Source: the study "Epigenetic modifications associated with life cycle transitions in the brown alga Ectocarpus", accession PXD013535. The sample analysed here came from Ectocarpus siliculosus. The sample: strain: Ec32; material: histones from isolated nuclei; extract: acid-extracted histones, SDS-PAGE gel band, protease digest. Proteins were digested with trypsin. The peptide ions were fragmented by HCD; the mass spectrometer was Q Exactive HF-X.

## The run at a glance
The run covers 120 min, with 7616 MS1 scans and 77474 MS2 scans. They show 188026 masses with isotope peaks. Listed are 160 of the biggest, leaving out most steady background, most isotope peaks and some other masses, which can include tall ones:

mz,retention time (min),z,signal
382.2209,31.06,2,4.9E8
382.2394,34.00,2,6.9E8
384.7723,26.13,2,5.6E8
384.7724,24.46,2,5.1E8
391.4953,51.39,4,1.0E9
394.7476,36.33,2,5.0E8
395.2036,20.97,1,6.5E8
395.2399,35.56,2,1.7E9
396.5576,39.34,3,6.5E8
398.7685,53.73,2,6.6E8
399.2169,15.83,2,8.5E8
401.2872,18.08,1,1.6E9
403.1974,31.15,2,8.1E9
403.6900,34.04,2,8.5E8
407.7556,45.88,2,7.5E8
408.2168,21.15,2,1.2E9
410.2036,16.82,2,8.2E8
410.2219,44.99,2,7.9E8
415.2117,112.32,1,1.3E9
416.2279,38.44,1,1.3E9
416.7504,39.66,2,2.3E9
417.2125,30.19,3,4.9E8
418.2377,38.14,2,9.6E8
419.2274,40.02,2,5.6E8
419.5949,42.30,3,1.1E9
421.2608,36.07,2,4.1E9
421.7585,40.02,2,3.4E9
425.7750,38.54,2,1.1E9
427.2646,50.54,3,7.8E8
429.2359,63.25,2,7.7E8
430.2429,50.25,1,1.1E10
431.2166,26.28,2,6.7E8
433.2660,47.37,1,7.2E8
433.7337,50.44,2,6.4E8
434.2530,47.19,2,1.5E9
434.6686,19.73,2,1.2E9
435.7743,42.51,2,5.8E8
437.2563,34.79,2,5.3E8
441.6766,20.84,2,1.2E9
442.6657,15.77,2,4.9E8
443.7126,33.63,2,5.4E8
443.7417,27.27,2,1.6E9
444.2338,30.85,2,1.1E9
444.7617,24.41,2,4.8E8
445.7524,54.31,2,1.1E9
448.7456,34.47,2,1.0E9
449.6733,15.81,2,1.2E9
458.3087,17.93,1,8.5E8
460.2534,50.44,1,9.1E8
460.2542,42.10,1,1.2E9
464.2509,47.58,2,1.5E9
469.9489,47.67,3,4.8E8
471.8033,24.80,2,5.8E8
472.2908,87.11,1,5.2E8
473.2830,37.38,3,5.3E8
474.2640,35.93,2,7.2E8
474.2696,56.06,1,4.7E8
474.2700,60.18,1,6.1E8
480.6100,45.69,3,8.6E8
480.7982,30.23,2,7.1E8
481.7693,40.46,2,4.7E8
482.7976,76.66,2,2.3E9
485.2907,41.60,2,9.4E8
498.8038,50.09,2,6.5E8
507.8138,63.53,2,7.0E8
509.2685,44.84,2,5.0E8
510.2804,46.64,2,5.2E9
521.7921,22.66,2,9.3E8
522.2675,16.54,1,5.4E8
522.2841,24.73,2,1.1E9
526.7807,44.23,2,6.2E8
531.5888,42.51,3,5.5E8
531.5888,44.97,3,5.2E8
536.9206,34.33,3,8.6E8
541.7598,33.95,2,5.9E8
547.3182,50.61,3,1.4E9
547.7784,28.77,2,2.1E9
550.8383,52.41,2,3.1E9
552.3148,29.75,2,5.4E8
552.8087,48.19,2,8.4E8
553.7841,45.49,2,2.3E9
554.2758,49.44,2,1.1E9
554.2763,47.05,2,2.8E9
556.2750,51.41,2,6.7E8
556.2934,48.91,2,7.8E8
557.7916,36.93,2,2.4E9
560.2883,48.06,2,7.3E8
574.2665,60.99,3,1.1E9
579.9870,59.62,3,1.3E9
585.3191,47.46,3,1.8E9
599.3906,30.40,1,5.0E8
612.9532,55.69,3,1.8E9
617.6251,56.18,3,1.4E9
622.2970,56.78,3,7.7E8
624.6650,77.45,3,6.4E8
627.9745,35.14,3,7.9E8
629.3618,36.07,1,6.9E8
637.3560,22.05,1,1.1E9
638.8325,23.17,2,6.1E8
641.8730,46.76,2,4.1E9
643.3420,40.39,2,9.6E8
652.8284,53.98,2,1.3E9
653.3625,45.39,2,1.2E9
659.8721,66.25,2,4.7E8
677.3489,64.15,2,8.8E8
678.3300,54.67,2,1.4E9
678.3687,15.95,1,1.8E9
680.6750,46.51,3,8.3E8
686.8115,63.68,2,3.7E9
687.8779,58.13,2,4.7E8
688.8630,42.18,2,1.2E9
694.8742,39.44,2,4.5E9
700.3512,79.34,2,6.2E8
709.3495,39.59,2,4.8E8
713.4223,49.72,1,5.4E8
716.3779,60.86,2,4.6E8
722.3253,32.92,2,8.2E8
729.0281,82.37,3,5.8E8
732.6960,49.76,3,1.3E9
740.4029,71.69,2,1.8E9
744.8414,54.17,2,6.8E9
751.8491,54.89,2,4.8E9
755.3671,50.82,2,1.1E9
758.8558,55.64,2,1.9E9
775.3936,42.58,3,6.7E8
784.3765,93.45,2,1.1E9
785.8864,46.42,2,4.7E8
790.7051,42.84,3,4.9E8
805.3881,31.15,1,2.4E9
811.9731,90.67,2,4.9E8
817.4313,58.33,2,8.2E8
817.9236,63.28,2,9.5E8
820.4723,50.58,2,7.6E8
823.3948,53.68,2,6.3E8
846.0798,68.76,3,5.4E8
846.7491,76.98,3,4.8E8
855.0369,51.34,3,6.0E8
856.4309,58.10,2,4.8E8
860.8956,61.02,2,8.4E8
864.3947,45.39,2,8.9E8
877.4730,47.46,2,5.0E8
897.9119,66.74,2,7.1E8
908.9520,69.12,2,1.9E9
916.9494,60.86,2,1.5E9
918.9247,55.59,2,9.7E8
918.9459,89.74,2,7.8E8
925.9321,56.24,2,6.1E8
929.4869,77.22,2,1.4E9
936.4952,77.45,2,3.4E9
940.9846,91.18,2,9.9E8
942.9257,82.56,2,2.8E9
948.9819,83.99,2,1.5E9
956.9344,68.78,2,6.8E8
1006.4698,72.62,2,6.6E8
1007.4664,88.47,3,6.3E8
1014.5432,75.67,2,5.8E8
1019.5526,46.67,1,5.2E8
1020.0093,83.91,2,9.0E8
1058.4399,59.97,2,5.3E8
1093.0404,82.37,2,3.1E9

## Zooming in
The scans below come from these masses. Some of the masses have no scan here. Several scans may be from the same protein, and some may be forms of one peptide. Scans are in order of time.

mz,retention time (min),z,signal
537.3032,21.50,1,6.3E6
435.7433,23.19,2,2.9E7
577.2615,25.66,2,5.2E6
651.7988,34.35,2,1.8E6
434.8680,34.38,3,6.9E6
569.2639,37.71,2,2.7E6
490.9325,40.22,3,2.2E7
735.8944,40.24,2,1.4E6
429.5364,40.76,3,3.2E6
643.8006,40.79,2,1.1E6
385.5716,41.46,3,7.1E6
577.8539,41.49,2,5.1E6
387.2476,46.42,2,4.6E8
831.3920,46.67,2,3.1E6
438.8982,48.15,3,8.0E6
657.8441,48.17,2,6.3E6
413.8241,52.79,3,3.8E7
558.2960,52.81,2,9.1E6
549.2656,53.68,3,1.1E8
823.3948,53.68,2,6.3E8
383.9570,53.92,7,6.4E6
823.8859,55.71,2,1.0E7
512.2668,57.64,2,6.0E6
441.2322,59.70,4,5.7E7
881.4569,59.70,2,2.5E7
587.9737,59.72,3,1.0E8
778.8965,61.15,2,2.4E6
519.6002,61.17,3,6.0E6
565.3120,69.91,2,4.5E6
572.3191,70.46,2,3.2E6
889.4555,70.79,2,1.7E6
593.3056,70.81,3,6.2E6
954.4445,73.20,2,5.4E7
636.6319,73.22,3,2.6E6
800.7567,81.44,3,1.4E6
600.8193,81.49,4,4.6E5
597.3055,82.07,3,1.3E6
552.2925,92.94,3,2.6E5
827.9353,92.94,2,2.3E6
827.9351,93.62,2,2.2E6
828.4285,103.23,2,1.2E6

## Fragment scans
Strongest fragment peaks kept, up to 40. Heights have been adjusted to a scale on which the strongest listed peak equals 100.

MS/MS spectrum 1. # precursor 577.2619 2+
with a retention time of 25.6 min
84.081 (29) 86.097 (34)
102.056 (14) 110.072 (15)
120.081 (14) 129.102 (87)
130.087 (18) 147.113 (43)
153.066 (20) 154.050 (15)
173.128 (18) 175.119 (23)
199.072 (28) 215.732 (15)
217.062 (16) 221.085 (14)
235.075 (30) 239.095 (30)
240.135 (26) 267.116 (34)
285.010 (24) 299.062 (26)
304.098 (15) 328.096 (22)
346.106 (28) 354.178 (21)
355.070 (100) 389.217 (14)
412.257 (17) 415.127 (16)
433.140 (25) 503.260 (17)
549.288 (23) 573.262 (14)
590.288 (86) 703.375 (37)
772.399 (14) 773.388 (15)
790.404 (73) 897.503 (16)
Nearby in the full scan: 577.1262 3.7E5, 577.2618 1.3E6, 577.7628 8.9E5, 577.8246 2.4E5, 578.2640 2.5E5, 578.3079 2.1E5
First choice: [Acetyl]-SSM[Oxidation]SLSNNQK
Estimated confidence: high
From: WD repeat domain phosphoinositide-interacting protein 3 (Esi_0515_0001, D7G3N5)
Peak annotations: 84.08 Imm-K-NH3 | 86.10 Imm-L/I | 102.06 a1 | 129.10 y1-H2O | 130.09 y1-NH3 | 147.11 y1 | 199.07 b2-H2O | 217.06 int(SM[Oxidation]-H2O) | 235.08 int(SM[Oxidation]) | 346.11 b3-H2O | 389.22 y3 | 433.14 b4-H2O | 503.26 y4 | 573.26 y5-NH3 | 590.29 y5 | 703.38 y6 | 772.40 y7-H2O | 773.39 y7-NH3 | 790.40 y7

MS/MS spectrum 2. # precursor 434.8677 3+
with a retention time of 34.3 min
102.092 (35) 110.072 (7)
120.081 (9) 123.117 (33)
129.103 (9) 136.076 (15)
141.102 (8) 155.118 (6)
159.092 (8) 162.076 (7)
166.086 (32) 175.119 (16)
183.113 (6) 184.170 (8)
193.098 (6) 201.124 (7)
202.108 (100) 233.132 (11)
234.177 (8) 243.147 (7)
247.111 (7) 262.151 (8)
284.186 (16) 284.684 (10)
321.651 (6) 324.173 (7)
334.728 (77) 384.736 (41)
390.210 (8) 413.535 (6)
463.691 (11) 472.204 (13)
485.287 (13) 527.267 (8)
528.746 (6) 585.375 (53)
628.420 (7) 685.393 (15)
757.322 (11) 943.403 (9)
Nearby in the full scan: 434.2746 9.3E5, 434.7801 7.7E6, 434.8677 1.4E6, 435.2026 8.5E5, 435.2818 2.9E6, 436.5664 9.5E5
First choice: VM[Oxidation]IWDDHQSR
Estimated confidence: high
From: WD repeat domain phosphoinositide-interacting protein 3 (Esi_0515_0001, D7G3N5)
Peak annotations: 110.07 Imm-H | 159.09 Imm-W | 175.12 y1 | 183.11 b2-CH4SO | 247.11 b2 | 262.15 y2 | 321.65 y5^2 | 390.21 y3 | 413.54 precursor-CH4SO^3 | 463.69 y7-NH3^2 | 472.20 y7^2 | 527.27 y4 | 528.75 y8^2 | 757.32 y6 | 943.40 y7

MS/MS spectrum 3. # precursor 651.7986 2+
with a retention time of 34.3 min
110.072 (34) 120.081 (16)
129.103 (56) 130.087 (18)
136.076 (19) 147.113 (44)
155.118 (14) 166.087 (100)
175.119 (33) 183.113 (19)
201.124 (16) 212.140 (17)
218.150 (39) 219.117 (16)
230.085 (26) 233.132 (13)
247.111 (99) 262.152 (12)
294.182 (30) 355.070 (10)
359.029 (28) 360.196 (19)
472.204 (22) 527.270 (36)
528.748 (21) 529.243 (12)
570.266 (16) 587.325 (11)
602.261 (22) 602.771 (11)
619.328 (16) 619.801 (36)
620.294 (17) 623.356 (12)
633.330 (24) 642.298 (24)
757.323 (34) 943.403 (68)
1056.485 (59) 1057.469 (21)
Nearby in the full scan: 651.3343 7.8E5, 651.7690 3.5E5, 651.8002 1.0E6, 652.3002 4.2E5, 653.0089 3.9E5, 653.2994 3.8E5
The same neutral mass as scan 2, at another charge and at about the same time. Shared peaks include that scan's b2, y1, y2, y4, y6, y7, y7^2 and y8^2.
First choice: VM[Oxidation]IWDDHQSR
Estimated confidence: high
From: WD repeat domain phosphoinositide-interacting protein 3 (Esi_0515_0001, D7G3N5)
Peak annotations: 110.07 Imm-H | 175.12 y1 | 183.11 b2-CH4SO | 219.12 a2 | 247.11 b2 | 262.15 y2 | 360.20 b3 | 472.20 y7^2 | 527.27 y4 | 528.75 y8^2 | 570.27 y9-CH4SO^2 | 602.26 y9^2 | 619.80 precursor-CH4SO^2 | 642.30 y5 | 757.32 y6 | 943.40 y7 | 1056.49 y8

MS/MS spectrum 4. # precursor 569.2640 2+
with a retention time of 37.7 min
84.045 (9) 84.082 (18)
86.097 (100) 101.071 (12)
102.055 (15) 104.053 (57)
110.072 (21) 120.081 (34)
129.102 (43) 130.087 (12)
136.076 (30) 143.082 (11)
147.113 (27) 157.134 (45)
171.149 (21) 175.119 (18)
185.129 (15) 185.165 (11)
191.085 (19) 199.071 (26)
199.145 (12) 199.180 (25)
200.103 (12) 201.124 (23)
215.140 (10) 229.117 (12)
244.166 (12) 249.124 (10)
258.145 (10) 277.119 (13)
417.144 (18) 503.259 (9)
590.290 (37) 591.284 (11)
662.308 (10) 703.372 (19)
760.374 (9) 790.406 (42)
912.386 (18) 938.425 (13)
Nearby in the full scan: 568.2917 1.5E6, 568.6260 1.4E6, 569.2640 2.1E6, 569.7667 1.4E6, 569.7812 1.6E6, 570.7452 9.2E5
Compared with scan 1, this peptide measures about 16.00 Da lighter. Recurring here: scan 1's y1, y4, y5, y6 and y7.
First choice: [Acetyl]-SSMSLSNNQK
Estimated confidence: high
From: WD repeat domain phosphoinositide-interacting protein 3 (Esi_0515_0001, D7G3N5)
Peak annotations: 84.05 Imm-Q-NH3 | 84.08 Imm-K-NH3 | 86.10 Imm-L/I | 101.07 Imm-Q | 102.06 a1 | 104.05 Imm-M | 129.10 y1-H2O | 130.09 y1-NH3 | 147.11 y1 | 199.07 b2-H2O | 201.12 int(SL) | 258.15 y2-NH3 | 417.14 b4-H2O | 503.26 y4 | 590.29 y5 | 703.37 y6 | 790.41 y7

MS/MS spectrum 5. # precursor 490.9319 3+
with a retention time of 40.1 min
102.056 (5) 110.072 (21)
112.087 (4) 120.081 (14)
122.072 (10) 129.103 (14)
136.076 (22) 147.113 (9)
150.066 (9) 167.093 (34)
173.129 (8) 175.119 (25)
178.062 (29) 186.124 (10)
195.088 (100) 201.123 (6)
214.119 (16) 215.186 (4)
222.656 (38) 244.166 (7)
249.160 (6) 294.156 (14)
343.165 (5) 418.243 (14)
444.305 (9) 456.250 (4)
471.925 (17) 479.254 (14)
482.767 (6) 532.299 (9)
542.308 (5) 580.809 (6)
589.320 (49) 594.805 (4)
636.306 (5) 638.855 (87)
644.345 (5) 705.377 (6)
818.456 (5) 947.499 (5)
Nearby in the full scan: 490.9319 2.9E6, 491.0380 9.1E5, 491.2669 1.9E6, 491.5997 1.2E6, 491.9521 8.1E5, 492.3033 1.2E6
First choice: GHVNVELYDLRR
Estimated confidence: high
From: WD repeat domain phosphoinositide-interacting protein 3 (Esi_0515_0001, D7G3N5)
Peak annotations: 102.06 Imm-E | 110.07 Imm-H | 112.09 Imm-R-NH3 | 136.08 Imm-Y | 167.09 a2 | 175.12 y1 | 186.12 int(VN-CO) | 195.09 b2 | 214.12 int(VN) | 222.66 y3^2 | 294.16 b3 | 418.24 y6^2 | 444.31 y3 | 471.93 y11^3 | 482.77 y7^2 | 532.30 y8^2 | 542.31 y4-NH3 | 580.81 y9-NH3^2 | 589.32 y9^2 | 636.31 b6 | 638.86 y10^2 | 818.46 y6-NH3 | 947.50 y7-NH3

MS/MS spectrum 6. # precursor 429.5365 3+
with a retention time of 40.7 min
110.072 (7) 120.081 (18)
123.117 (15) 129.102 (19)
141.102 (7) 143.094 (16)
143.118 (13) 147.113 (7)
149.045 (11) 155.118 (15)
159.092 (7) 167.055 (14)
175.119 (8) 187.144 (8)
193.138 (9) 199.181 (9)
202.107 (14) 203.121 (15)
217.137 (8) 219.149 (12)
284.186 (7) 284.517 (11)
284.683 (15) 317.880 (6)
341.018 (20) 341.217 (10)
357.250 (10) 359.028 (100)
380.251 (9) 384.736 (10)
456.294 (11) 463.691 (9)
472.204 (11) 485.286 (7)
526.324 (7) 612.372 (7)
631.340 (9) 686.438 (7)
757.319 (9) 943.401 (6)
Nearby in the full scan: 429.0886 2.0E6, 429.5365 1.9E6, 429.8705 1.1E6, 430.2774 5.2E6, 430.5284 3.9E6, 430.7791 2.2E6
Against scan 2, the neutral mass is about 15.99 Da lighter. Recurring here: scan 2's y1, y6, y7 and y7^2.
First choice: VMIWDDHQSR
Estimated confidence: fairly high
From: WD repeat domain phosphoinositide-interacting protein 3 (Esi_0515_0001, D7G3N5)
Peak annotations: 110.07 Imm-H | 159.09 Imm-W | 175.12 y1 | 203.12 a2 | 463.69 y7-NH3^2 | 472.20 y7^2 | 757.32 y6 | 943.40 y7

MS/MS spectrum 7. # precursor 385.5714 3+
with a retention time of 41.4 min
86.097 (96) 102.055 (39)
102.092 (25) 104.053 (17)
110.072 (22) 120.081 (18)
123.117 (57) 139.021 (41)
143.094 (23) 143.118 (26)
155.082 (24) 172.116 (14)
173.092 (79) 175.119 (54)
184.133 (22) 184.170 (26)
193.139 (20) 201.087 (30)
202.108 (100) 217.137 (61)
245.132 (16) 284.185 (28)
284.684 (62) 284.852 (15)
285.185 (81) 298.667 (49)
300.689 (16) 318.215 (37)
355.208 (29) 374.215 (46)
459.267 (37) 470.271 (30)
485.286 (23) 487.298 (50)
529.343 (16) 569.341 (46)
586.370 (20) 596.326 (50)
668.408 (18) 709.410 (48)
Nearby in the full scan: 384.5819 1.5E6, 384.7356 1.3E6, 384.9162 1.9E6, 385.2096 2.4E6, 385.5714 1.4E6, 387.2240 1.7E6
First choice: DRVVVVLAQR
Estimated confidence: high
From: WD repeat domain phosphoinositide-interacting protein 3 (Esi_0515_0001, D7G3N5)
Peak annotations: 86.10 Imm-L/I | 175.12 y1 | 374.22 y3 | 470.27 b4 | 487.30 y4 | 569.34 b5 | 586.37 y5 | 668.41 b6

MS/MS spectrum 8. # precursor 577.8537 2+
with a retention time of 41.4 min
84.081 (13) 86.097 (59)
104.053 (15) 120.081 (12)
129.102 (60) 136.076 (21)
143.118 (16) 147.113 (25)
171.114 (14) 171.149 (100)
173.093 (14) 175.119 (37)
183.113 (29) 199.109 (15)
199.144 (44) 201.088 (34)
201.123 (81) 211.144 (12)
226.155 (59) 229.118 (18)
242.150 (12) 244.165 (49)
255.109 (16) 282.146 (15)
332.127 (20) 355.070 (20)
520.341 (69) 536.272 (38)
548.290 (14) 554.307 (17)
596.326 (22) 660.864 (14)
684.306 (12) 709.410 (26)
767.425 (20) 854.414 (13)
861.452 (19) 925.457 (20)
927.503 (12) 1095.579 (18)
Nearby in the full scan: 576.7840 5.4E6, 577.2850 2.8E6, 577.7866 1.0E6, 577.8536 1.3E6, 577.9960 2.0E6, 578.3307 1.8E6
First choice: DRVVVVLAQR
Estimated confidence: low
From: WD repeat domain phosphoinositide-interacting protein 3 (Esi_0515_0001, D7G3N5), if the peptide is right
Peak annotations: 86.10 Imm-L/I | 175.12 y1 | 255.11 b2-NH3 | 520.34 y9^2

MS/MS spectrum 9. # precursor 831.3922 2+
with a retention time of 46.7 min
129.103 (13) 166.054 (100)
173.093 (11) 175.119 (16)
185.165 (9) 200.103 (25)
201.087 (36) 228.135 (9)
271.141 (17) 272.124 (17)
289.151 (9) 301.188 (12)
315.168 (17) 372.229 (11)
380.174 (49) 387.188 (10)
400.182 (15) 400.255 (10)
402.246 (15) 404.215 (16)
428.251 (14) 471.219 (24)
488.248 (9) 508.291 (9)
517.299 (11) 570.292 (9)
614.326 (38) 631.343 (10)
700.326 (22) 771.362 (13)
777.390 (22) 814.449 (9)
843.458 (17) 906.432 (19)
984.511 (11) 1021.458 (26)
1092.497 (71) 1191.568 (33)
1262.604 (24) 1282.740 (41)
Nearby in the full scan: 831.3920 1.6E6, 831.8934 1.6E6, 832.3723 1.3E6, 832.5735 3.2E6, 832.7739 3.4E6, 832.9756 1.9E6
First choice: none found

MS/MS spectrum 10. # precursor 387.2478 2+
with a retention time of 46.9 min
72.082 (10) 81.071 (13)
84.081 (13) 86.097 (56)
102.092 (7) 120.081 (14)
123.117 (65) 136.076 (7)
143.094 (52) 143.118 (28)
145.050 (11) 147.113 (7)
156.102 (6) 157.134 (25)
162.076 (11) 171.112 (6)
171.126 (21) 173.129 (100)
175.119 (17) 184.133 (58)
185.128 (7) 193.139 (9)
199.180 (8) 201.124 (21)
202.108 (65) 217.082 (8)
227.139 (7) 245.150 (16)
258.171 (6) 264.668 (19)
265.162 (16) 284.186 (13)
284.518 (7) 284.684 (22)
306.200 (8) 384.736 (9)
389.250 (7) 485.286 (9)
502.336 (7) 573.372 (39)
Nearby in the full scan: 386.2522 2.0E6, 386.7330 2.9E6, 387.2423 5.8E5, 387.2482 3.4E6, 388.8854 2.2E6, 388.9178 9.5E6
First choice: SIALTIR
Estimated confidence: low
From: Uncharacterized protein (Esi_0103_0021, D8LCE7), if the peptide is right
Peak annotations: 86.10 Imm-L/I | 173.13 a2 | 175.12 y1 | 201.12 b2 | 389.25 y3 | 502.34 y4 | 573.37 y5

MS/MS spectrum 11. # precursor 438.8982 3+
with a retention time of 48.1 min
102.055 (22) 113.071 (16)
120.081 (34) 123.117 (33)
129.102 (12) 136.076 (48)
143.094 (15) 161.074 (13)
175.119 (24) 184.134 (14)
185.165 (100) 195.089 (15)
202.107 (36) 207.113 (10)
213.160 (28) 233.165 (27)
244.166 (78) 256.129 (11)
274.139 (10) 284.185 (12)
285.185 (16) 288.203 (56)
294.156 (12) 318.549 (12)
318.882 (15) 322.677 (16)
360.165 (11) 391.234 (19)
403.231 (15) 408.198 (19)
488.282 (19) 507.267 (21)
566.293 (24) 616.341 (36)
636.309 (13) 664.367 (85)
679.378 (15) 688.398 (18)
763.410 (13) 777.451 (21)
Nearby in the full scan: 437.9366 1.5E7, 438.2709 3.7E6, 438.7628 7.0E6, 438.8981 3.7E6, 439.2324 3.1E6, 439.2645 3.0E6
Against scan 5, this peptide measures about 156.10 Da lighter. Recurring here: scan 5's b2, b3, b6 and y1. Moved by the same mass: scan 5's y3 to 288.20 (y2 here).
First choice: GHVNVELYDLR
Estimated confidence: high
From: WD repeat domain phosphoinositide-interacting protein 3 (Esi_0515_0001, D7G3N5)
Peak annotations: 102.06 Imm-E | 136.08 Imm-Y | 175.12 y1 | 195.09 b2 | 288.20 y2 | 294.16 b3 | 403.23 y3 | 408.20 b4 | 507.27 b5 | 566.29 y4 | 636.31 b6 | 679.38 y5

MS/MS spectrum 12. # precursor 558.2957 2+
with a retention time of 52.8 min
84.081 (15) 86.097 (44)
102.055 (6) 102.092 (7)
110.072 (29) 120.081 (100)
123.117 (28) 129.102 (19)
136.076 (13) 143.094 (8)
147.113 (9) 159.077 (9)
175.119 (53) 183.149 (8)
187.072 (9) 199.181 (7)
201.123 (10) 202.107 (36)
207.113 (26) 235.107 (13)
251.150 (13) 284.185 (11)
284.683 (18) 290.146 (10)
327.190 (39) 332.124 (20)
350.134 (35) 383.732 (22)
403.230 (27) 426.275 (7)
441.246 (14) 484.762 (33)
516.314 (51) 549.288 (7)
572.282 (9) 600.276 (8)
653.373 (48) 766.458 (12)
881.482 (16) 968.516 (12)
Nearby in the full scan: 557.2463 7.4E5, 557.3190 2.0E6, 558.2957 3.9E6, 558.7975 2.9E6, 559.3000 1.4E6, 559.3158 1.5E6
First choice: FSDLHLLDR
Estimated confidence: high
From: WD repeat domain phosphoinositide-interacting protein 3 (Esi_0515_0001, D7G3N5)
Peak annotations: 86.10 Imm-L/I | 110.07 Imm-H | 120.08 Imm-F | 175.12 y1 | 207.11 a2 | 235.11 b2 | 251.15 int(LH) | 290.15 y2 | 327.19 y5^2 | 332.12 b3-H2O | 350.13 b3 | 383.73 y6^2 | 403.23 y3 | 441.25 y7^2 | 484.76 y8^2 | 516.31 y4 | 549.29 precursor-H2O^2 | 572.28 a5 | 600.28 b5 | 653.37 y5 | 766.46 y6 | 881.48 y7 | 968.52 y8

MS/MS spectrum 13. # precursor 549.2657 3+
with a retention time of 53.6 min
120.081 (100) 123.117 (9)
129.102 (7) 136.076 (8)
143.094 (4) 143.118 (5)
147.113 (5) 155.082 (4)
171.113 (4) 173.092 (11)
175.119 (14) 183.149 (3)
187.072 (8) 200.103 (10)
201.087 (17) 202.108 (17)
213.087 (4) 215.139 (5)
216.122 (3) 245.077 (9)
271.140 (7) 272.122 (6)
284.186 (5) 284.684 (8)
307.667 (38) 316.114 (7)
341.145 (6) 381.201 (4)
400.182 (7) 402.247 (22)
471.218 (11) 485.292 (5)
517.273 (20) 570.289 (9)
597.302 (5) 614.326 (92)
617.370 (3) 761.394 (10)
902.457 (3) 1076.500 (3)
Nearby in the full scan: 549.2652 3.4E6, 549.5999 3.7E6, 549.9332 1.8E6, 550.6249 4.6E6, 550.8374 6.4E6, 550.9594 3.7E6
First choice: AEAQAVADEFPDQVR
Estimated confidence: high
From: Uncharacterized protein (Esi_0103_0021, D8LCE7)
Peak annotations: 120.08 Imm-F | 143.12 int(AV-CO) | 171.11 int(AV) | 173.09 a2 | 175.12 y1 | 187.07 int(AD) | 200.10 int(AQ) | 201.09 b2 | 213.09 int(PD) | 245.08 int(DE) | 271.14 int(AQA) | 272.12 b3 | 307.67 y5^2 | 316.11 int(ADE) | 341.15 int(PDQ) | 381.20 y6^2 | 400.18 b4 | 402.25 y3 | 471.22 b5 | 517.27 y4 | 570.29 b6 | 597.30 y5-NH3 | 614.33 y5 | 761.39 y6 | 1076.50 y9

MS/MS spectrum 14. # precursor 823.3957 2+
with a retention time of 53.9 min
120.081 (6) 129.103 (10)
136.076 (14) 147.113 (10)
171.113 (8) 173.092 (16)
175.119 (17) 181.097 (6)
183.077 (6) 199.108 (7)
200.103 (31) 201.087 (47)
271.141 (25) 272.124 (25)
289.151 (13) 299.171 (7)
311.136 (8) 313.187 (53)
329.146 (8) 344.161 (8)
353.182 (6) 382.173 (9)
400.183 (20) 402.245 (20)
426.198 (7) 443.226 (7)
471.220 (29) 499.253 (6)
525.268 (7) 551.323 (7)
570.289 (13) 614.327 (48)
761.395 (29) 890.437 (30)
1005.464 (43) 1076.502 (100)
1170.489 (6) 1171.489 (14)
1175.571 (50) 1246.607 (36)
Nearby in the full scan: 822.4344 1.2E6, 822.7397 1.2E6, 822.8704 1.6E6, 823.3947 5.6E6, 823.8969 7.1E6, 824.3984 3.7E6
Same neutral mass as scan 13, at another charge and at about the same time. Recurring here: scan 13's b4, b5, b6, y1, y3, y5, y6 and y9.
First choice: AEAQAVADEFPDQVR
Estimated confidence: high
From: Uncharacterized protein (Esi_0103_0021, D8LCE7)
Peak annotations: 120.08 Imm-F | 171.11 int(AV) | 173.09 a2 | 175.12 y1 | 183.08 b2-H2O | 200.10 int(AQ) | 201.09 b2 | 271.14 int(AQA) | 272.12 b3 | 299.17 int(QAV) | 311.14 int(EAQ-H2O) | 329.15 int(EAQ) | 382.17 b4-H2O | 400.18 b4 | 402.25 y3 | 443.23 a5 | 471.22 b5 | 570.29 b6 | 614.33 y5 | 761.40 y6 | 890.44 y7 | 1005.46 y8 | 1076.50 y9 | 1175.57 y10 | 1246.61 y11

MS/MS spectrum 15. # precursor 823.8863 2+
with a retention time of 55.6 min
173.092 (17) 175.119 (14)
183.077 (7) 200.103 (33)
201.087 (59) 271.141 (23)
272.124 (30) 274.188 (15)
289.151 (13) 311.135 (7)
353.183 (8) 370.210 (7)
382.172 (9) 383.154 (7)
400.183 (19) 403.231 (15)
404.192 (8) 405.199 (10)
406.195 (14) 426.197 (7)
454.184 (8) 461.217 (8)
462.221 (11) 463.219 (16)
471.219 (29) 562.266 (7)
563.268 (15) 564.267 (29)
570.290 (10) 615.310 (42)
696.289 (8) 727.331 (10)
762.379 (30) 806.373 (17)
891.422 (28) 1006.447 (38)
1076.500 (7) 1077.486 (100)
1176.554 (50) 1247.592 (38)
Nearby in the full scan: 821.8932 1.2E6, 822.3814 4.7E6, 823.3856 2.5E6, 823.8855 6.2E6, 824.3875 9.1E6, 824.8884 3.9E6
Compared with scan 14, this peptide measures about 0.98 Da heavier. Recurring here: that scan's b2, b3, b4, b5, b6 and y1. Moved by the same mass: scan 14's y3 to 403.23, y5 to 615.31, y6 to 762.38, y7 to 891.42, y8 to 1006.45.
First choice: AEAQAVADEFPDQ[Deamidated]VR
Estimated confidence: high
From: Uncharacterized protein (Esi_0103_0021, D8LCE7)
Peak annotations: 173.09 a2 | 175.12 y1 | 183.08 b2-H2O | 200.10 int(AQ) | 201.09 b2 | 271.14 int(AQA) | 272.12 b3 | 274.19 y2 | 370.21 int(AQAV) | 382.17 b4-H2O | 383.15 b4-NH3 | 400.18 b4 | 403.23 y3 | 471.22 b5 | 570.29 b6 | 615.31 y5 | 762.38 y6 | 891.42 y7 | 1006.45 y8 | 1077.49 y9 | 1176.55 y10 | 1247.59 y11

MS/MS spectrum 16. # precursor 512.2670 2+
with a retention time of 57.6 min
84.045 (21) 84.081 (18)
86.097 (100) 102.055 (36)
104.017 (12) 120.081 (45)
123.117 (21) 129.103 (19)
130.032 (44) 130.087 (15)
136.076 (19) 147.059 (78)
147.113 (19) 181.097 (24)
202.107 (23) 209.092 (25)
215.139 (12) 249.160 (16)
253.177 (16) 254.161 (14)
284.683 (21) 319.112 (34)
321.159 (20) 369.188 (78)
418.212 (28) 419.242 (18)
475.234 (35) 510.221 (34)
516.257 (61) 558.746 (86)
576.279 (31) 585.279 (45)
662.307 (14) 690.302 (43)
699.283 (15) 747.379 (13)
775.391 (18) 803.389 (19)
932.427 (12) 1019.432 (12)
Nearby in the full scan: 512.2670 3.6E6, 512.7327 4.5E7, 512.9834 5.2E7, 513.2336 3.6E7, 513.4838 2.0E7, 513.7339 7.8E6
First choice: IYNVDPFR
Estimated confidence: fairly high
From: WD repeat domain phosphoinositide-interacting protein 3 (Esi_0515_0001, D7G3N5)
Peak annotations: 86.10 Imm-L/I | 120.08 Imm-F | 136.08 Imm-Y | 249.16 a2 | 419.24 y3 | 516.26 y4-H2O | 747.38 y6

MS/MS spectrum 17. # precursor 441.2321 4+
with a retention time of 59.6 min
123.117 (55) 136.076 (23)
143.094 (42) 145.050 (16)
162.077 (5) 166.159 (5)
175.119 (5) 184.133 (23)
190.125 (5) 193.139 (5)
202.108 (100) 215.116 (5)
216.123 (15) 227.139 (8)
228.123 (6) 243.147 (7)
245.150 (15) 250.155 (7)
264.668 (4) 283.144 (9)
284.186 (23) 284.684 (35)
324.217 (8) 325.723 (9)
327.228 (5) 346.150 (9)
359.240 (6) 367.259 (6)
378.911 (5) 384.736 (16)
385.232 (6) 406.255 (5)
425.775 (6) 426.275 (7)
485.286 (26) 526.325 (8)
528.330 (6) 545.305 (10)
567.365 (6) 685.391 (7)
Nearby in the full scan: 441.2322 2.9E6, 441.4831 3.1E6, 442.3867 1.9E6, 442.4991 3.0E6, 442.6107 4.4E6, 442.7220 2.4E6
First choice: YFSTAFHHILGEAIR
Estimated confidence: low
From: Uncharacterized protein (Esi_0103_0021, D8LCE7), if the peptide is right
Peak annotations: 136.08 Imm-Y | 175.12 y1 | 283.14 a2 | 359.24 y3 | 545.31 y5

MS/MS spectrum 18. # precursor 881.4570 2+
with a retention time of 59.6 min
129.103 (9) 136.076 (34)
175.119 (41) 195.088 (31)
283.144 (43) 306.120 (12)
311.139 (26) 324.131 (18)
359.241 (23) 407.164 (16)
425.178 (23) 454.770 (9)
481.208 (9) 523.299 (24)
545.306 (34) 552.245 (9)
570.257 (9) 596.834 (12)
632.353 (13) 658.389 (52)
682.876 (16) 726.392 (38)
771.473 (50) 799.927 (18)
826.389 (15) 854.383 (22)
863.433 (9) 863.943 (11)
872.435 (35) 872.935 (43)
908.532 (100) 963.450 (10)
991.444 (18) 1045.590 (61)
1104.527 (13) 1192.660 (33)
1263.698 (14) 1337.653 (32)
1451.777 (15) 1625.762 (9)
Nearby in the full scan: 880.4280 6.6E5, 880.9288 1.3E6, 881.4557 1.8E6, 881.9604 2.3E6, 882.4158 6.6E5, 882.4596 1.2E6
First choice: YFSTAFHHILGEAIR
Estimated confidence: high
From: Uncharacterized protein (Esi_0103_0021, D8LCE7)
Peak annotations: 136.08 Imm-Y | 175.12 y1 | 283.14 a2 | 311.14 b2 | 359.24 y3 | 454.77 y8^2 | 481.21 b4-H2O | 523.30 y9^2 | 545.31 y5 | 552.25 b5-H2O | 570.26 b5 | 596.83 y10^2 | 632.35 y11^2 | 658.39 y6 | 682.88 y12^2 | 726.39 y13^2 | 771.47 y7 | 799.93 y14^2 | 826.39 a7 | 854.38 b7 | 908.53 y8 | 963.45 a8 | 991.44 b8 | 1045.59 y9 | 1104.53 b9 | 1192.66 y10 | 1263.70 y11 | 1451.78 y13

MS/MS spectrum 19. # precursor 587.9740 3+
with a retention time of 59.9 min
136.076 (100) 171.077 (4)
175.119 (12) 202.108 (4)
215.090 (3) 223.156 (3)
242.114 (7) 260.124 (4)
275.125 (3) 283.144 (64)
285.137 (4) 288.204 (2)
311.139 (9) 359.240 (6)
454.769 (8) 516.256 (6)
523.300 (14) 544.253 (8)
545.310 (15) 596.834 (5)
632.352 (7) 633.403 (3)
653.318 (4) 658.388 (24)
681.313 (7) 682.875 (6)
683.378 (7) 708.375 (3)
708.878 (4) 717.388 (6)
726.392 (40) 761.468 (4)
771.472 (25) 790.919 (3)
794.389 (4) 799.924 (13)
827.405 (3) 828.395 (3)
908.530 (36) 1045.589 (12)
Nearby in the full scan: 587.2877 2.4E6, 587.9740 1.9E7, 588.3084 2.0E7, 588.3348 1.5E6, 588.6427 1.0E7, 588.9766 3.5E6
Same neutral mass as scan 18, in a different charge state and at about the same time. Recurring here: that scan's y8^2, y9, y9^2, y10^2, y11^2, y12^2, y13^2 and y14^2.
First choice: YFSTAFHHILGEAIR
Estimated confidence: high
From: Uncharacterized protein (Esi_0103_0021, D8LCE7)
Peak annotations: 136.08 Imm-Y | 175.12 y1 | 242.11 int(STA-H2O) | 260.12 int(STA) | 275.13 int(HH) | 283.14 a2 | 285.14 int(FH) | 288.20 y2 | 311.14 b2 | 359.24 y3 | 454.77 y8^2 | 523.30 y9^2 | 596.83 y10^2 | 632.35 y11^2 | 658.39 y6 | 682.88 y12^2 | 683.38 y12^2 M+1 | 717.39 y13-H2O^2 | 726.39 y13^2 | 771.47 y7 | 790.92 y14-H2O^2 | 799.92 y14^2 | 908.53 y8 | 1045.59 y9

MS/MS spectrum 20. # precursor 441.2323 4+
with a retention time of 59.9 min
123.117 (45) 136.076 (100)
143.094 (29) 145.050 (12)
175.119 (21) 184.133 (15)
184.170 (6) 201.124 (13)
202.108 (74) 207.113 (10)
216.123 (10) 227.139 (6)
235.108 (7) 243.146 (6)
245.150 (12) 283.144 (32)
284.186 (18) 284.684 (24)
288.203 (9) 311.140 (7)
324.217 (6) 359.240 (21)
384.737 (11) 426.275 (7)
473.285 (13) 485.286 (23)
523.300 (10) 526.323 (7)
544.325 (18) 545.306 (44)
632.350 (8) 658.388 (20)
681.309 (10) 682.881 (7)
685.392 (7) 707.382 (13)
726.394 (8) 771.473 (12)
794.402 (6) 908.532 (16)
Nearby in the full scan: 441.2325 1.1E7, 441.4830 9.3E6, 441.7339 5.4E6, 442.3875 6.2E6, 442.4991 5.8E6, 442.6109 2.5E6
The same neutral mass as scan 19, in a different charge state and at about the same time. Recurring here: scan 19's y3, y6, y7, y8, y9^2, y11^2, y12^2 and y13^2.
First choice: YFSTAFHHILGEAIR
Estimated confidence: high
From: Uncharacterized protein (Esi_0103_0021, D8LCE7)
Peak annotations: 136.08 Imm-Y | 175.12 y1 | 207.11 int(FS-CO) | 235.11 int(FS) | 283.14 a2 | 288.20 y2 | 311.14 b2 | 359.24 y3 | 523.30 y9^2 | 545.31 y5 | 632.35 y11^2 | 658.39 y6 | 682.88 y12^2 | 726.39 y13^2 | 771.47 y7 | 794.40 b14^2 | 908.53 y8

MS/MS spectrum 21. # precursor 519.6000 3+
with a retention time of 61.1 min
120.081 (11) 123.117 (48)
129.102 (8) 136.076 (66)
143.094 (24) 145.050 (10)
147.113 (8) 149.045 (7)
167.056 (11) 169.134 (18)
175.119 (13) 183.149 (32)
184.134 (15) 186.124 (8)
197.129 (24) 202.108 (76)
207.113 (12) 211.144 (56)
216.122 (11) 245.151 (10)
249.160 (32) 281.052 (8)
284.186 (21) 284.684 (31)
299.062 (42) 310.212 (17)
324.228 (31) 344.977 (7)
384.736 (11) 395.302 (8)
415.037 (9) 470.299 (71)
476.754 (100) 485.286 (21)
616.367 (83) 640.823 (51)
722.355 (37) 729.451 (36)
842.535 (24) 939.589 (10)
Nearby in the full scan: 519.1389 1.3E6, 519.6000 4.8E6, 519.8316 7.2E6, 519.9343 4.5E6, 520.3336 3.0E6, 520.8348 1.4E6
First choice: IYNVDPFRETFR
Estimated confidence: fairly high
From: WD repeat domain phosphoinositide-interacting protein 3 (Esi_0515_0001, D7G3N5)
Peak annotations: 120.08 Imm-F | 136.08 Imm-Y | 175.12 y1 | 249.16 a2 | 476.75 y7^2 | 640.82 y10^2 | 722.36 y11^2
Probably co-isolated: VPLLPATLSK, charge 2, m/z 519.83; its peaks: 147.11 y1 | 197.13 b2 | 310.21 b3 | 616.37 y6 | 729.45 y7 | 842.54 y8 | 939.59 y9

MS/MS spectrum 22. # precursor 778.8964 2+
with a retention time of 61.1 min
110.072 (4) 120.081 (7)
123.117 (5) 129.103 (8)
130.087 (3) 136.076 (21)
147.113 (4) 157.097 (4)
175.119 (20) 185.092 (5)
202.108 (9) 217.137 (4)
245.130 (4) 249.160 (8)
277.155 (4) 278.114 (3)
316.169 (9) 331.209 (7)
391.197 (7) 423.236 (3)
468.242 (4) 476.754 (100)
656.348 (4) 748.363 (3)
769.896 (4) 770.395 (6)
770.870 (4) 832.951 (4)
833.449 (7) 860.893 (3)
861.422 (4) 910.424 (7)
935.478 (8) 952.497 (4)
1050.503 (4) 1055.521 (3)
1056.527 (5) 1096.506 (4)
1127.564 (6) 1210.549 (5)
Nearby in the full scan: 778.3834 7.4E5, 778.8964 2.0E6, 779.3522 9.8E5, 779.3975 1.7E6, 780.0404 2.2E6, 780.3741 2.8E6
First choice: IYNVDPFRETFR
Estimated confidence: fairly high
From: WD repeat domain phosphoinositide-interacting protein 3 (Esi_0515_0001, D7G3N5)
Peak annotations: 120.08 Imm-F | 136.08 Imm-Y | 175.12 y1 | 245.13 int(PF) | 249.16 a2 | 277.16 b2 | 278.11 int(YN) | 391.20 b3 | 423.24 y3 | 468.24 y7-NH3^2 | 476.75 y7^2 | 769.90 precursor-H2O^2 | 770.40 precursor-H2O^2 M+1 | 935.48 y7-NH3 | 952.50 y7 | 1050.50 y8-NH3

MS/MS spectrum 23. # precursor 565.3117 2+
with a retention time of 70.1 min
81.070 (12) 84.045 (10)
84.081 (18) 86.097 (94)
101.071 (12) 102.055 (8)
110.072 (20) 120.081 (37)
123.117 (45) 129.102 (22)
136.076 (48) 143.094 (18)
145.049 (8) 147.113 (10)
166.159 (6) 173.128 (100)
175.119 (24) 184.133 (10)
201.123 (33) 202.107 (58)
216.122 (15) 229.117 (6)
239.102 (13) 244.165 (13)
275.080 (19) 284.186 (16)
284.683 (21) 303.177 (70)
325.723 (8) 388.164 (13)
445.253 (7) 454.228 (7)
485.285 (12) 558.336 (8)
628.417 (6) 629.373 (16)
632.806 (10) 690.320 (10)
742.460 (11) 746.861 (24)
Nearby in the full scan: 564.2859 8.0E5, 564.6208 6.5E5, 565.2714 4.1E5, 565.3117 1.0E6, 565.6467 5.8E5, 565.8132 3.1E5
First choice: C[Carbamidomethyl]NLLALVGGGR
Estimated confidence: high
From: WD repeat domain phosphoinositide-interacting protein 3 (Esi_0515_0001, D7G3N5)
Peak annotations: 86.10 Imm-L/I | 175.12 y1 | 275.08 b2 | 388.16 b3 | 445.25 y5 | 558.34 y6 | 629.37 y7 | 742.46 y8

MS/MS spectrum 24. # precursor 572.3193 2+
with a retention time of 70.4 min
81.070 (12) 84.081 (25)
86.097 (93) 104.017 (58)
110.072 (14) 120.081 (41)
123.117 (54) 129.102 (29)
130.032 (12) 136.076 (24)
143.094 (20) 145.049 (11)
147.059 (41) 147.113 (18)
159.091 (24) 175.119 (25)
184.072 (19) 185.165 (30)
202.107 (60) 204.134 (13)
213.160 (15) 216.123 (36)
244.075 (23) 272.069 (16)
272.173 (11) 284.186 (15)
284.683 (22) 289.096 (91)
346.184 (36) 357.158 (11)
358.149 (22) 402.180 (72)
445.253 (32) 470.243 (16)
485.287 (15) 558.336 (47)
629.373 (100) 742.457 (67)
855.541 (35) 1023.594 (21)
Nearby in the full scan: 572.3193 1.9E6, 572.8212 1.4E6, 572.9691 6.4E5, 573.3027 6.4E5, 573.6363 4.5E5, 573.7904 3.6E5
Compared with scan 23, this peptide measures about 14.02 Da heavier. The peaks in common include that scan's y1, y5, y6, y7 and y8. Shifted by that mass: scan 23's b2 to 289.10, b3 to 402.18.
First choice: C[Propionamide]NLLALVGGGR
Estimated confidence: medium
From: WD repeat domain phosphoinositide-interacting protein 3 (Esi_0515_0001, D7G3N5), if the peptide is right
Peak annotations: 86.10 Imm-L/I | 147.06 a1 | 175.12 y1 | 185.17 int(LV-CO) | 213.16 int(LV) | 272.07 b2-NH3 | 289.10 b2 | 346.18 y4 | 402.18 b3 | 445.25 y5 | 558.34 y6 | 629.37 y7 | 742.46 y8 | 855.54 y9

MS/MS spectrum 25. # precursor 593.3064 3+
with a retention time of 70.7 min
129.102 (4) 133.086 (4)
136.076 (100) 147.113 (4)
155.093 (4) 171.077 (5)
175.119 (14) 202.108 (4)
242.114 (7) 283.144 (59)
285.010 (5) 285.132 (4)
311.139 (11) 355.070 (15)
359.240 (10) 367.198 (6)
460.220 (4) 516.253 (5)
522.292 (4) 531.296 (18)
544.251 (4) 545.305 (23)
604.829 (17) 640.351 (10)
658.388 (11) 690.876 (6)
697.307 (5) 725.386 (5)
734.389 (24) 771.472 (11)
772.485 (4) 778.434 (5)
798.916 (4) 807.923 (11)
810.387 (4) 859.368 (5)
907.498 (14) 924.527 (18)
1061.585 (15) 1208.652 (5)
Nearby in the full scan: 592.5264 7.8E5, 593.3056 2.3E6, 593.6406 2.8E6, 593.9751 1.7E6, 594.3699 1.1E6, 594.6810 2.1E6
Against scan 19, this peptide measures about 16.00 Da heavier. Recurring here: scan 19's b2, y1, y3, y6 and y7. Moved by the same mass, divided by the ion's charge: that scan's y8 to 924.53, y9 to 1061.59, y9^2 to 531.30, y10^2 to 604.83, y11^2 to 640.35.
First choice: YFSTAFHH[Oxidation]ILGEAIR
Estimated confidence: fairly high
From: Uncharacterized protein (Esi_0103_0021, D8LCE7)
Peak annotations: 136.08 Imm-Y | 175.12 y1 | 283.14 a2 | 311.14 b2 | 359.24 y3 | 522.29 y9-H2O^2 | 531.30 y9^2 | 545.31 y5 | 604.83 y10^2 | 640.35 y11^2 | 658.39 y6 | 690.88 y12^2 | 725.39 y13-H2O^2 | 734.39 y13^2 | 771.47 y7 | 798.92 y14-H2O^2 | 807.92 y14^2 | 907.50 y8-NH3 | 924.53 y8 | 1061.59 y9 | 1208.65 y10

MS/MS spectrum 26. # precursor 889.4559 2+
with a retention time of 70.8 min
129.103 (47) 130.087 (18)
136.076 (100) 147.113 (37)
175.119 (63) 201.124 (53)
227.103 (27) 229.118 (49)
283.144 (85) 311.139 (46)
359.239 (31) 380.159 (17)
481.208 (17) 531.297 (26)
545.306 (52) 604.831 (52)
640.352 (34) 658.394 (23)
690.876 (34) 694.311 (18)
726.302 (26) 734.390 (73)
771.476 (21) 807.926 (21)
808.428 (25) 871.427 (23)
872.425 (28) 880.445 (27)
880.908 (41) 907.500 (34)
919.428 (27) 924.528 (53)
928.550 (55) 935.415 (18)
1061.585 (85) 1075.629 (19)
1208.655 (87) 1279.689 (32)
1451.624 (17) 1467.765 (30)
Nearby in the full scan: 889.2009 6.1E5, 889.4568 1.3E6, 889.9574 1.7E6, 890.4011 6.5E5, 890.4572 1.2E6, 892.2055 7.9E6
The same neutral mass as scan 25, in a different charge state and at about the same time. Shared peaks include that scan's y9, y9^2, y10, y10^2, y11^2, y12^2, y13^2 and y14^2.
First choice: YFSTAFHH[Oxidation]ILGEAIR
Estimated confidence: medium
From: Uncharacterized protein (Esi_0103_0021, D8LCE7), if the peptide is right
Peak annotations: 136.08 Imm-Y | 175.12 y1 | 283.14 a2 | 311.14 b2 | 359.24 y3 | 380.16 b3-H2O | 481.21 b4-H2O | 531.30 y9^2 | 545.31 y5 | 604.83 y10^2 | 640.35 y11^2 | 658.39 y6 | 690.88 y12^2 | 734.39 y13^2 | 771.48 y7 | 807.93 y14^2 | 808.43 y14^2 M+1 | 880.45 precursor-H2O^2 | 907.50 y8-NH3 | 924.53 y8 | 1061.59 y9 | 1208.66 y10 | 1279.69 y11 | 1467.77 y13

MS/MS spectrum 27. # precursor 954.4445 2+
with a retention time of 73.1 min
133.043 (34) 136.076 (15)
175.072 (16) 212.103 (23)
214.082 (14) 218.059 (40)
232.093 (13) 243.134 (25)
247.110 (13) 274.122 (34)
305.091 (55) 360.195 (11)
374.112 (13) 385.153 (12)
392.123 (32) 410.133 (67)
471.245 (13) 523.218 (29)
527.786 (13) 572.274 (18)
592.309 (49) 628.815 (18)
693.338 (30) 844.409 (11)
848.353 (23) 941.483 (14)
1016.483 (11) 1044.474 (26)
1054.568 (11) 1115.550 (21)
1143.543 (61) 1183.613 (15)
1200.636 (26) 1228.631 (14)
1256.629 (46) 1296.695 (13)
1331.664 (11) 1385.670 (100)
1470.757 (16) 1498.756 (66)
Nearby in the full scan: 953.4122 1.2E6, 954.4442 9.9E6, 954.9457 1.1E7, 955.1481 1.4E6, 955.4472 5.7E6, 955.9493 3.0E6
First choice: DSPNYDRPVVLELC[Carbamidomethyl]GSS
Estimated confidence: fairly high
From: Uncharacterized protein (Esi_0103_0021, D8LCE7)
Peak annotations: 133.04 Imm-C(cam) | 136.08 Imm-Y | 175.07 a2 | 212.10 int(PN) | 218.06 int(C[Carbamidomethyl]G) | 232.09 y3-H2O | 243.13 int(LE) | 274.12 int(LC[Carbamidomethyl]) | 305.09 int(C[Carbamidomethyl]GS) | 392.12 y4-H2O | 410.13 y4 | 523.22 y5 | 572.27 b10^2 | 628.82 b11^2 | 693.34 b12^2 | 844.41 y15-H2O^2 | 848.35 b7 | 1016.48 a9 | 1044.47 b9 | 1115.55 a10 | 1143.54 b10 | 1228.63 a11 | 1256.63 b11 | 1331.66 y12 | 1385.67 b12 | 1470.76 a13 | 1498.76 b13

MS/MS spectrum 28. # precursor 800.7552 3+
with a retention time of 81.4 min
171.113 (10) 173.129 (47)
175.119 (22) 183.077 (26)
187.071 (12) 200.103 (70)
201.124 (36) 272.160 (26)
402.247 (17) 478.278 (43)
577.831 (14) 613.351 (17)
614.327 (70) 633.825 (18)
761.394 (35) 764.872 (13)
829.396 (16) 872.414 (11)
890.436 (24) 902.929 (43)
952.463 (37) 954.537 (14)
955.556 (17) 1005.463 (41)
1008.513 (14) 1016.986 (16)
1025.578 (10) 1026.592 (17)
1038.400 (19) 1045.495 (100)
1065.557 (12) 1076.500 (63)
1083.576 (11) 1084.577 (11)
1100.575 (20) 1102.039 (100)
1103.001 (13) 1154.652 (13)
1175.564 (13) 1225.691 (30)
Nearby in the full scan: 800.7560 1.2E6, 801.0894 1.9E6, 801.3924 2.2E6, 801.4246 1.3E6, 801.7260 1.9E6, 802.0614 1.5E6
Relative to scan 14, the neutral mass is about 754.47 Da heavier. Recurring here: that scan's y1, y3, y5, y6, y7, y8, y9 and y10. Moved by the same mass: that scan's b2 to 955.56 (b9 here), b3 to 1026.59 (b10 here), b4 to 1154.65 (b11 here), b5 to 1225.69 (b12 here).
First choice: SIALTIRAEAQAVADEFPDQVR
Estimated confidence: high
From: Uncharacterized protein (Esi_0103_0021, D8LCE7)
Peak annotations: 171.11 int(AV) | 173.13 a2 | 175.12 y1 | 187.07 int(AD) | 200.10 int(AQ) | 201.12 b2 | 272.16 b3 | 402.25 y3 | 478.28 b9^2 | 577.83 b11^2 | 613.35 b12^2 | 614.33 y5 | 761.39 y6 | 890.44 y7 | 955.56 b9 | 1005.46 y8 | 1008.51 y18^2 | 1026.59 b10 | 1076.50 y9 | 1100.58 y20^2 | 1154.65 b11 | 1175.56 y10 | 1225.69 b12

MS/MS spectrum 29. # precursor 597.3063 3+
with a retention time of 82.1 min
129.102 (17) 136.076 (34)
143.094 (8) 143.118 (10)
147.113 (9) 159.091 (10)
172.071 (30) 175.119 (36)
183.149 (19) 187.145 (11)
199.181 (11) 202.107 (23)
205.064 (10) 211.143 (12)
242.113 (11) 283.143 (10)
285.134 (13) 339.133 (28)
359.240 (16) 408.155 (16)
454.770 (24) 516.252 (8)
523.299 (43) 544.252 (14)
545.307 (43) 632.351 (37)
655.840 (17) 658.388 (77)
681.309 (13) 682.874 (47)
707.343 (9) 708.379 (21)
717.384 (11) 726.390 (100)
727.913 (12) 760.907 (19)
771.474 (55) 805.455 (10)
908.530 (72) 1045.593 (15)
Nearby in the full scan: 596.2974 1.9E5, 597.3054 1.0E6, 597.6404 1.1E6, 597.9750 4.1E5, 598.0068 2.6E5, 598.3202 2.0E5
Against scan 19, this peptide measures about 28.00 Da heavier. Recurring here: that scan's y7, y8, y8^2, y9, y9^2, y11^2, y12^2 and y13^2. Shifted by that mass: scan 19's b2 to 339.13.
First choice: [Formyl]-YFSTAFHHILGEAIR
Estimated confidence: medium
From: Uncharacterized protein (Esi_0103_0021, D8LCE7), if the peptide is right
Peak annotations: 136.08 Imm-Y | 175.12 y1 | 285.13 int(FH) | 339.13 b2 | 359.24 y3 | 408.16 b3-H2O | 454.77 y8^2 | 523.30 y9^2 | 545.31 y5 | 632.35 y11^2 | 658.39 y6 | 682.87 y12^2 | 717.38 y13-H2O^2 | 726.39 y13^2 | 771.47 y7 | 908.53 y8 | 1045.59 y9

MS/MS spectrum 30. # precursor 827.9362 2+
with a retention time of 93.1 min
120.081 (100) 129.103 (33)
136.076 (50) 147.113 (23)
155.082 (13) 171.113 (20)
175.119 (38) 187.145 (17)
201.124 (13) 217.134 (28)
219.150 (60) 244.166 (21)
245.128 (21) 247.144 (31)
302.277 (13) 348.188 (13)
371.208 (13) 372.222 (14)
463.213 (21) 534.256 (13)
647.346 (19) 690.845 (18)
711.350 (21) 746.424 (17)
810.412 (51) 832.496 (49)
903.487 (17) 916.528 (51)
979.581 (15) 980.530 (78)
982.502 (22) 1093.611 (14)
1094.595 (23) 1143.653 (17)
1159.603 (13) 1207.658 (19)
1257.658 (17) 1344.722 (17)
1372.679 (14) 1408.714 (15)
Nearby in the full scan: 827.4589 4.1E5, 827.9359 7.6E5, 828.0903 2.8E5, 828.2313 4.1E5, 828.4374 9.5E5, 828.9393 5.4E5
First choice: VFSNGGIGIVEM[Oxidation]LFR
Estimated confidence: high
From: WD repeat domain phosphoinositide-interacting protein 3 (Esi_0515_0001, D7G3N5)
Peak annotations: 120.08 Imm-F | 171.11 int(GI) | 175.12 y1 | 219.15 a2 | 247.14 b2 | 711.35 y5 | 746.42 y6-CH4SO | 810.41 y6 | 916.53 y8-CH4SO | 980.53 y8 | 1093.61 y9 | 1143.65 y11-CH4SO | 1207.66 y11 | 1344.72 y13-CH4SO | 1408.71 y13

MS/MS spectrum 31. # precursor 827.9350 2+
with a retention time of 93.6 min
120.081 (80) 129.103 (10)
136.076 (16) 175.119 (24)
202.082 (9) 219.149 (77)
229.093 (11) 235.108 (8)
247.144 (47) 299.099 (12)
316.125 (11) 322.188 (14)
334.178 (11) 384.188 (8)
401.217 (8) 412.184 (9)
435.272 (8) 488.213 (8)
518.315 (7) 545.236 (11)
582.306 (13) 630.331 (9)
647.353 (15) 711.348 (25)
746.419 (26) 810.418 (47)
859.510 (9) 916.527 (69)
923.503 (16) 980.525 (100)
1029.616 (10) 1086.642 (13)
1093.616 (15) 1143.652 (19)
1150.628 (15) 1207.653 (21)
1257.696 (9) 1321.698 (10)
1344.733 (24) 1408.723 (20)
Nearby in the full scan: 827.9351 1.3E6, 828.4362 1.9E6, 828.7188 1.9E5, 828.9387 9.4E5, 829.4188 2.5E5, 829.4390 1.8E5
Same precursor as scan 30 and at about the same time. The peaks in common include scan 30's b2, y1, y5, y6, y8, y9, y11 and y13.
First choice: VFSNGGIGIVEM[Oxidation]LFR
Estimated confidence: high
From: WD repeat domain phosphoinositide-interacting protein 3 (Esi_0515_0001, D7G3N5)
Peak annotations: 120.08 Imm-F | 175.12 y1 | 202.08 int(SN) | 219.15 a2 | 229.09 int(NGG) | 235.11 int(FS) | 247.14 b2 | 316.13 int(SNGG) | 322.19 y2 | 334.18 b3 | 435.27 y3 | 488.21 b5-NH3 | 545.24 b6-NH3 | 582.31 y4 | 647.35 y5-CH4SO | 711.35 y5 | 746.42 y6-CH4SO | 810.42 y6 | 859.51 y7-CH4SO | 916.53 y8-CH4SO | 923.50 y7 | 980.53 y8 | 1029.62 y9-CH4SO | 1093.62 y9 | 1143.65 y11-CH4SO | 1150.63 y10 | 1207.65 y11 | 1257.70 y12-CH4SO | 1321.70 y12 | 1344.73 y13-CH4SO | 1408.72 y13

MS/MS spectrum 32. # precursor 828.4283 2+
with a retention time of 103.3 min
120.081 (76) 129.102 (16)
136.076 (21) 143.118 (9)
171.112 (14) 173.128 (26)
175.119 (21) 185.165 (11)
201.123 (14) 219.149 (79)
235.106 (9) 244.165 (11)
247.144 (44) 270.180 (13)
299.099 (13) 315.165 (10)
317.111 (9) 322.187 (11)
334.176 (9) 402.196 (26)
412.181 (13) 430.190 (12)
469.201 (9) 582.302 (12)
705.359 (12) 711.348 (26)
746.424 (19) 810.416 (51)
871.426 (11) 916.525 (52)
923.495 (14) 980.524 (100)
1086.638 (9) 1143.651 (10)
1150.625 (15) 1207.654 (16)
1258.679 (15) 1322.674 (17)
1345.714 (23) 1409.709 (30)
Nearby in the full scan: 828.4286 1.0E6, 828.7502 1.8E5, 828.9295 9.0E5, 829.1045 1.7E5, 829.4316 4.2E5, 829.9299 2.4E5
Relative to scan 30, this peptide measures about 0.98 Da heavier. The peaks in common include scan 30's b2, y1, y5, y6, y8 and y11. Moved by the same mass: scan 30's y13 to 1409.71.
First choice: VFSN[Deamidated]GGIGIVEM[Oxidation]LFR
Estimated confidence: high
From: WD repeat domain phosphoinositide-interacting protein 3 (Esi_0515_0001, D7G3N5)
Peak annotations: 120.08 Imm-F | 143.12 int(GI-CO) | 171.11 int(GI) | 175.12 y1 | 219.15 a2 | 235.11 int(FS) | 247.14 b2 | 270.18 int(GIV) | 317.11 int(SN[Deamidated]GG) | 322.19 y2 | 334.18 b3 | 582.30 y4 | 705.36 y13^2 | 711.35 y5 | 810.42 y6 | 916.53 y8-CH4SO | 923.50 y7 | 980.52 y8 | 1143.65 y11-CH4SO | 1150.63 y10 | 1207.65 y11 | 1258.68 y12-CH4SO | 1322.67 y12 | 1345.71 y13-CH4SO | 1409.71 y13

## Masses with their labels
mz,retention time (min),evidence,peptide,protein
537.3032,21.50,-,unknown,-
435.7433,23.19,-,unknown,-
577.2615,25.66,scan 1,[Acetyl]-SSM[Oxidation]SLSNNQK,WD repeat domain phosphoinositide-interacting protein 3 (D7G3N5)
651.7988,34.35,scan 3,VM[Oxidation]IWDDHQSR,WD repeat domain phosphoinositide-interacting protein 3 (D7G3N5)
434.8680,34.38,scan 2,VM[Oxidation]IWDDHQSR,WD repeat domain phosphoinositide-interacting protein 3 (D7G3N5)
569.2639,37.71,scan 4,[Acetyl]-SSMSLSNNQK,WD repeat domain phosphoinositide-interacting protein 3 (D7G3N5)
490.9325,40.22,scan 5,GHVNVELYDLRR,WD repeat domain phosphoinositide-interacting protein 3 (D7G3N5)
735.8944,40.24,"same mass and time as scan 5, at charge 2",GHVNVELYDLRR,WD repeat domain phosphoinositide-interacting protein 3 (D7G3N5)
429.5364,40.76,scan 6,VMIWDDHQSR,WD repeat domain phosphoinositide-interacting protein 3 (D7G3N5)
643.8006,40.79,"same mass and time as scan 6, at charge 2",VMIWDDHQSR,WD repeat domain phosphoinositide-interacting protein 3 (D7G3N5)
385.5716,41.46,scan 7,DRVVVVLAQR,WD repeat domain phosphoinositide-interacting protein 3 (D7G3N5)
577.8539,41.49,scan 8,DRVVVVLAQR (uncertain),"WD repeat domain phosphoinositide-interacting protein 3 (D7G3N5), if the peptide is right"
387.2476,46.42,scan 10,SIALTIR (uncertain),"Uncharacterized protein (D8LCE7), if the peptide is right"
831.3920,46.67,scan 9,unknown,-
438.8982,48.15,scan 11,GHVNVELYDLR,WD repeat domain phosphoinositide-interacting protein 3 (D7G3N5)
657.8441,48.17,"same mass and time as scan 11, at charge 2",GHVNVELYDLR,WD repeat domain phosphoinositide-interacting protein 3 (D7G3N5)
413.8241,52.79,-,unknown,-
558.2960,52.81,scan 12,FSDLHLLDR,WD repeat domain phosphoinositide-interacting protein 3 (D7G3N5)
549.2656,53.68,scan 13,AEAQAVADEFPDQVR,Uncharacterized protein (D8LCE7)
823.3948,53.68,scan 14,AEAQAVADEFPDQVR,Uncharacterized protein (D8LCE7)
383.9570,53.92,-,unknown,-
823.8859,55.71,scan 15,AEAQAVADEFPDQ[Deamidated]VR,Uncharacterized protein (D8LCE7)
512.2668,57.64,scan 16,IYNVDPFR,WD repeat domain phosphoinositide-interacting protein 3 (D7G3N5)
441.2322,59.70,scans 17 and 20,YFSTAFHHILGEAIR,Uncharacterized protein (D8LCE7)
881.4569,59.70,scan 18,YFSTAFHHILGEAIR,Uncharacterized protein (D8LCE7)
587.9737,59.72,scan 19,YFSTAFHHILGEAIR,Uncharacterized protein (D8LCE7)
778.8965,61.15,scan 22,IYNVDPFRETFR,WD repeat domain phosphoinositide-interacting protein 3 (D7G3N5)
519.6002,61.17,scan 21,IYNVDPFRETFR,WD repeat domain phosphoinositide-interacting protein 3 (D7G3N5)
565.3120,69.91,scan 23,C[Carbamidomethyl]NLLALVGGGR,WD repeat domain phosphoinositide-interacting protein 3 (D7G3N5)
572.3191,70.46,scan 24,C[Propionamide]NLLALVGGGR (uncertain),"WD repeat domain phosphoinositide-interacting protein 3 (D7G3N5), if the peptide is right"
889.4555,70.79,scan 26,YFSTAFHH[Oxidation]ILGEAIR (uncertain),"Uncharacterized protein (D8LCE7), if the peptide is right"
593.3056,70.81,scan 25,YFSTAFHH[Oxidation]ILGEAIR,Uncharacterized protein (D8LCE7)
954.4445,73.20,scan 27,DSPNYDRPVVLELC[Carbamidomethyl]GSS,Uncharacterized protein (D8LCE7)
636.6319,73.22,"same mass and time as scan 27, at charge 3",DSPNYDRPVVLELC[Carbamidomethyl]GSS,Uncharacterized protein (D8LCE7)
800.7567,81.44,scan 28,SIALTIRAEAQAVADEFPDQVR,Uncharacterized protein (D8LCE7)
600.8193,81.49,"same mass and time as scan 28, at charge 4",SIALTIRAEAQAVADEFPDQVR,Uncharacterized protein (D8LCE7)
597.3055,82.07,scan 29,[Formyl]-YFSTAFHHILGEAIR (uncertain),"Uncharacterized protein (D8LCE7), if the peptide is right"
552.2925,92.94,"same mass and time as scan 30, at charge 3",VFSNGGIGIVEM[Oxidation]LFR,WD repeat domain phosphoinositide-interacting protein 3 (D7G3N5)
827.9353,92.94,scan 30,VFSNGGIGIVEM[Oxidation]LFR,WD repeat domain phosphoinositide-interacting protein 3 (D7G3N5)
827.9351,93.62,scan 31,VFSNGGIGIVEM[Oxidation]LFR,WD repeat domain phosphoinositide-interacting protein 3 (D7G3N5)
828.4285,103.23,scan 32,VFSN[Deamidated]GGIGIVEM[Oxidation]LFR,WD repeat domain phosphoinositide-interacting protein 3 (D7G3N5)

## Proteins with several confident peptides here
- Scans 1, 2, 3, 4, 5, 6, 7, 11, 12, 16, 21, 22, 23, 30, 31 and 32: 10 peptides of WD repeat domain phosphoinositide-interacting protein 3 (Esi_0515_0001, D7G3N5). These scans cover residues 2-11, 36-47, 49-74, 83-92, 111-120, 126-134 and 164-175 of its 244 residues. Scans 8 and 24 may belong here too.
- Scans 13, 14, 15, 18, 19, 20, 25, 27 and 28: 4 peptides of Uncharacterized protein (Esi_0103_0021, D8LCE7). These scans cover residues 274-295, 394-408 and 413-429 of its 430 residues. Scans 10, 17, 26 and 29 may belong here too.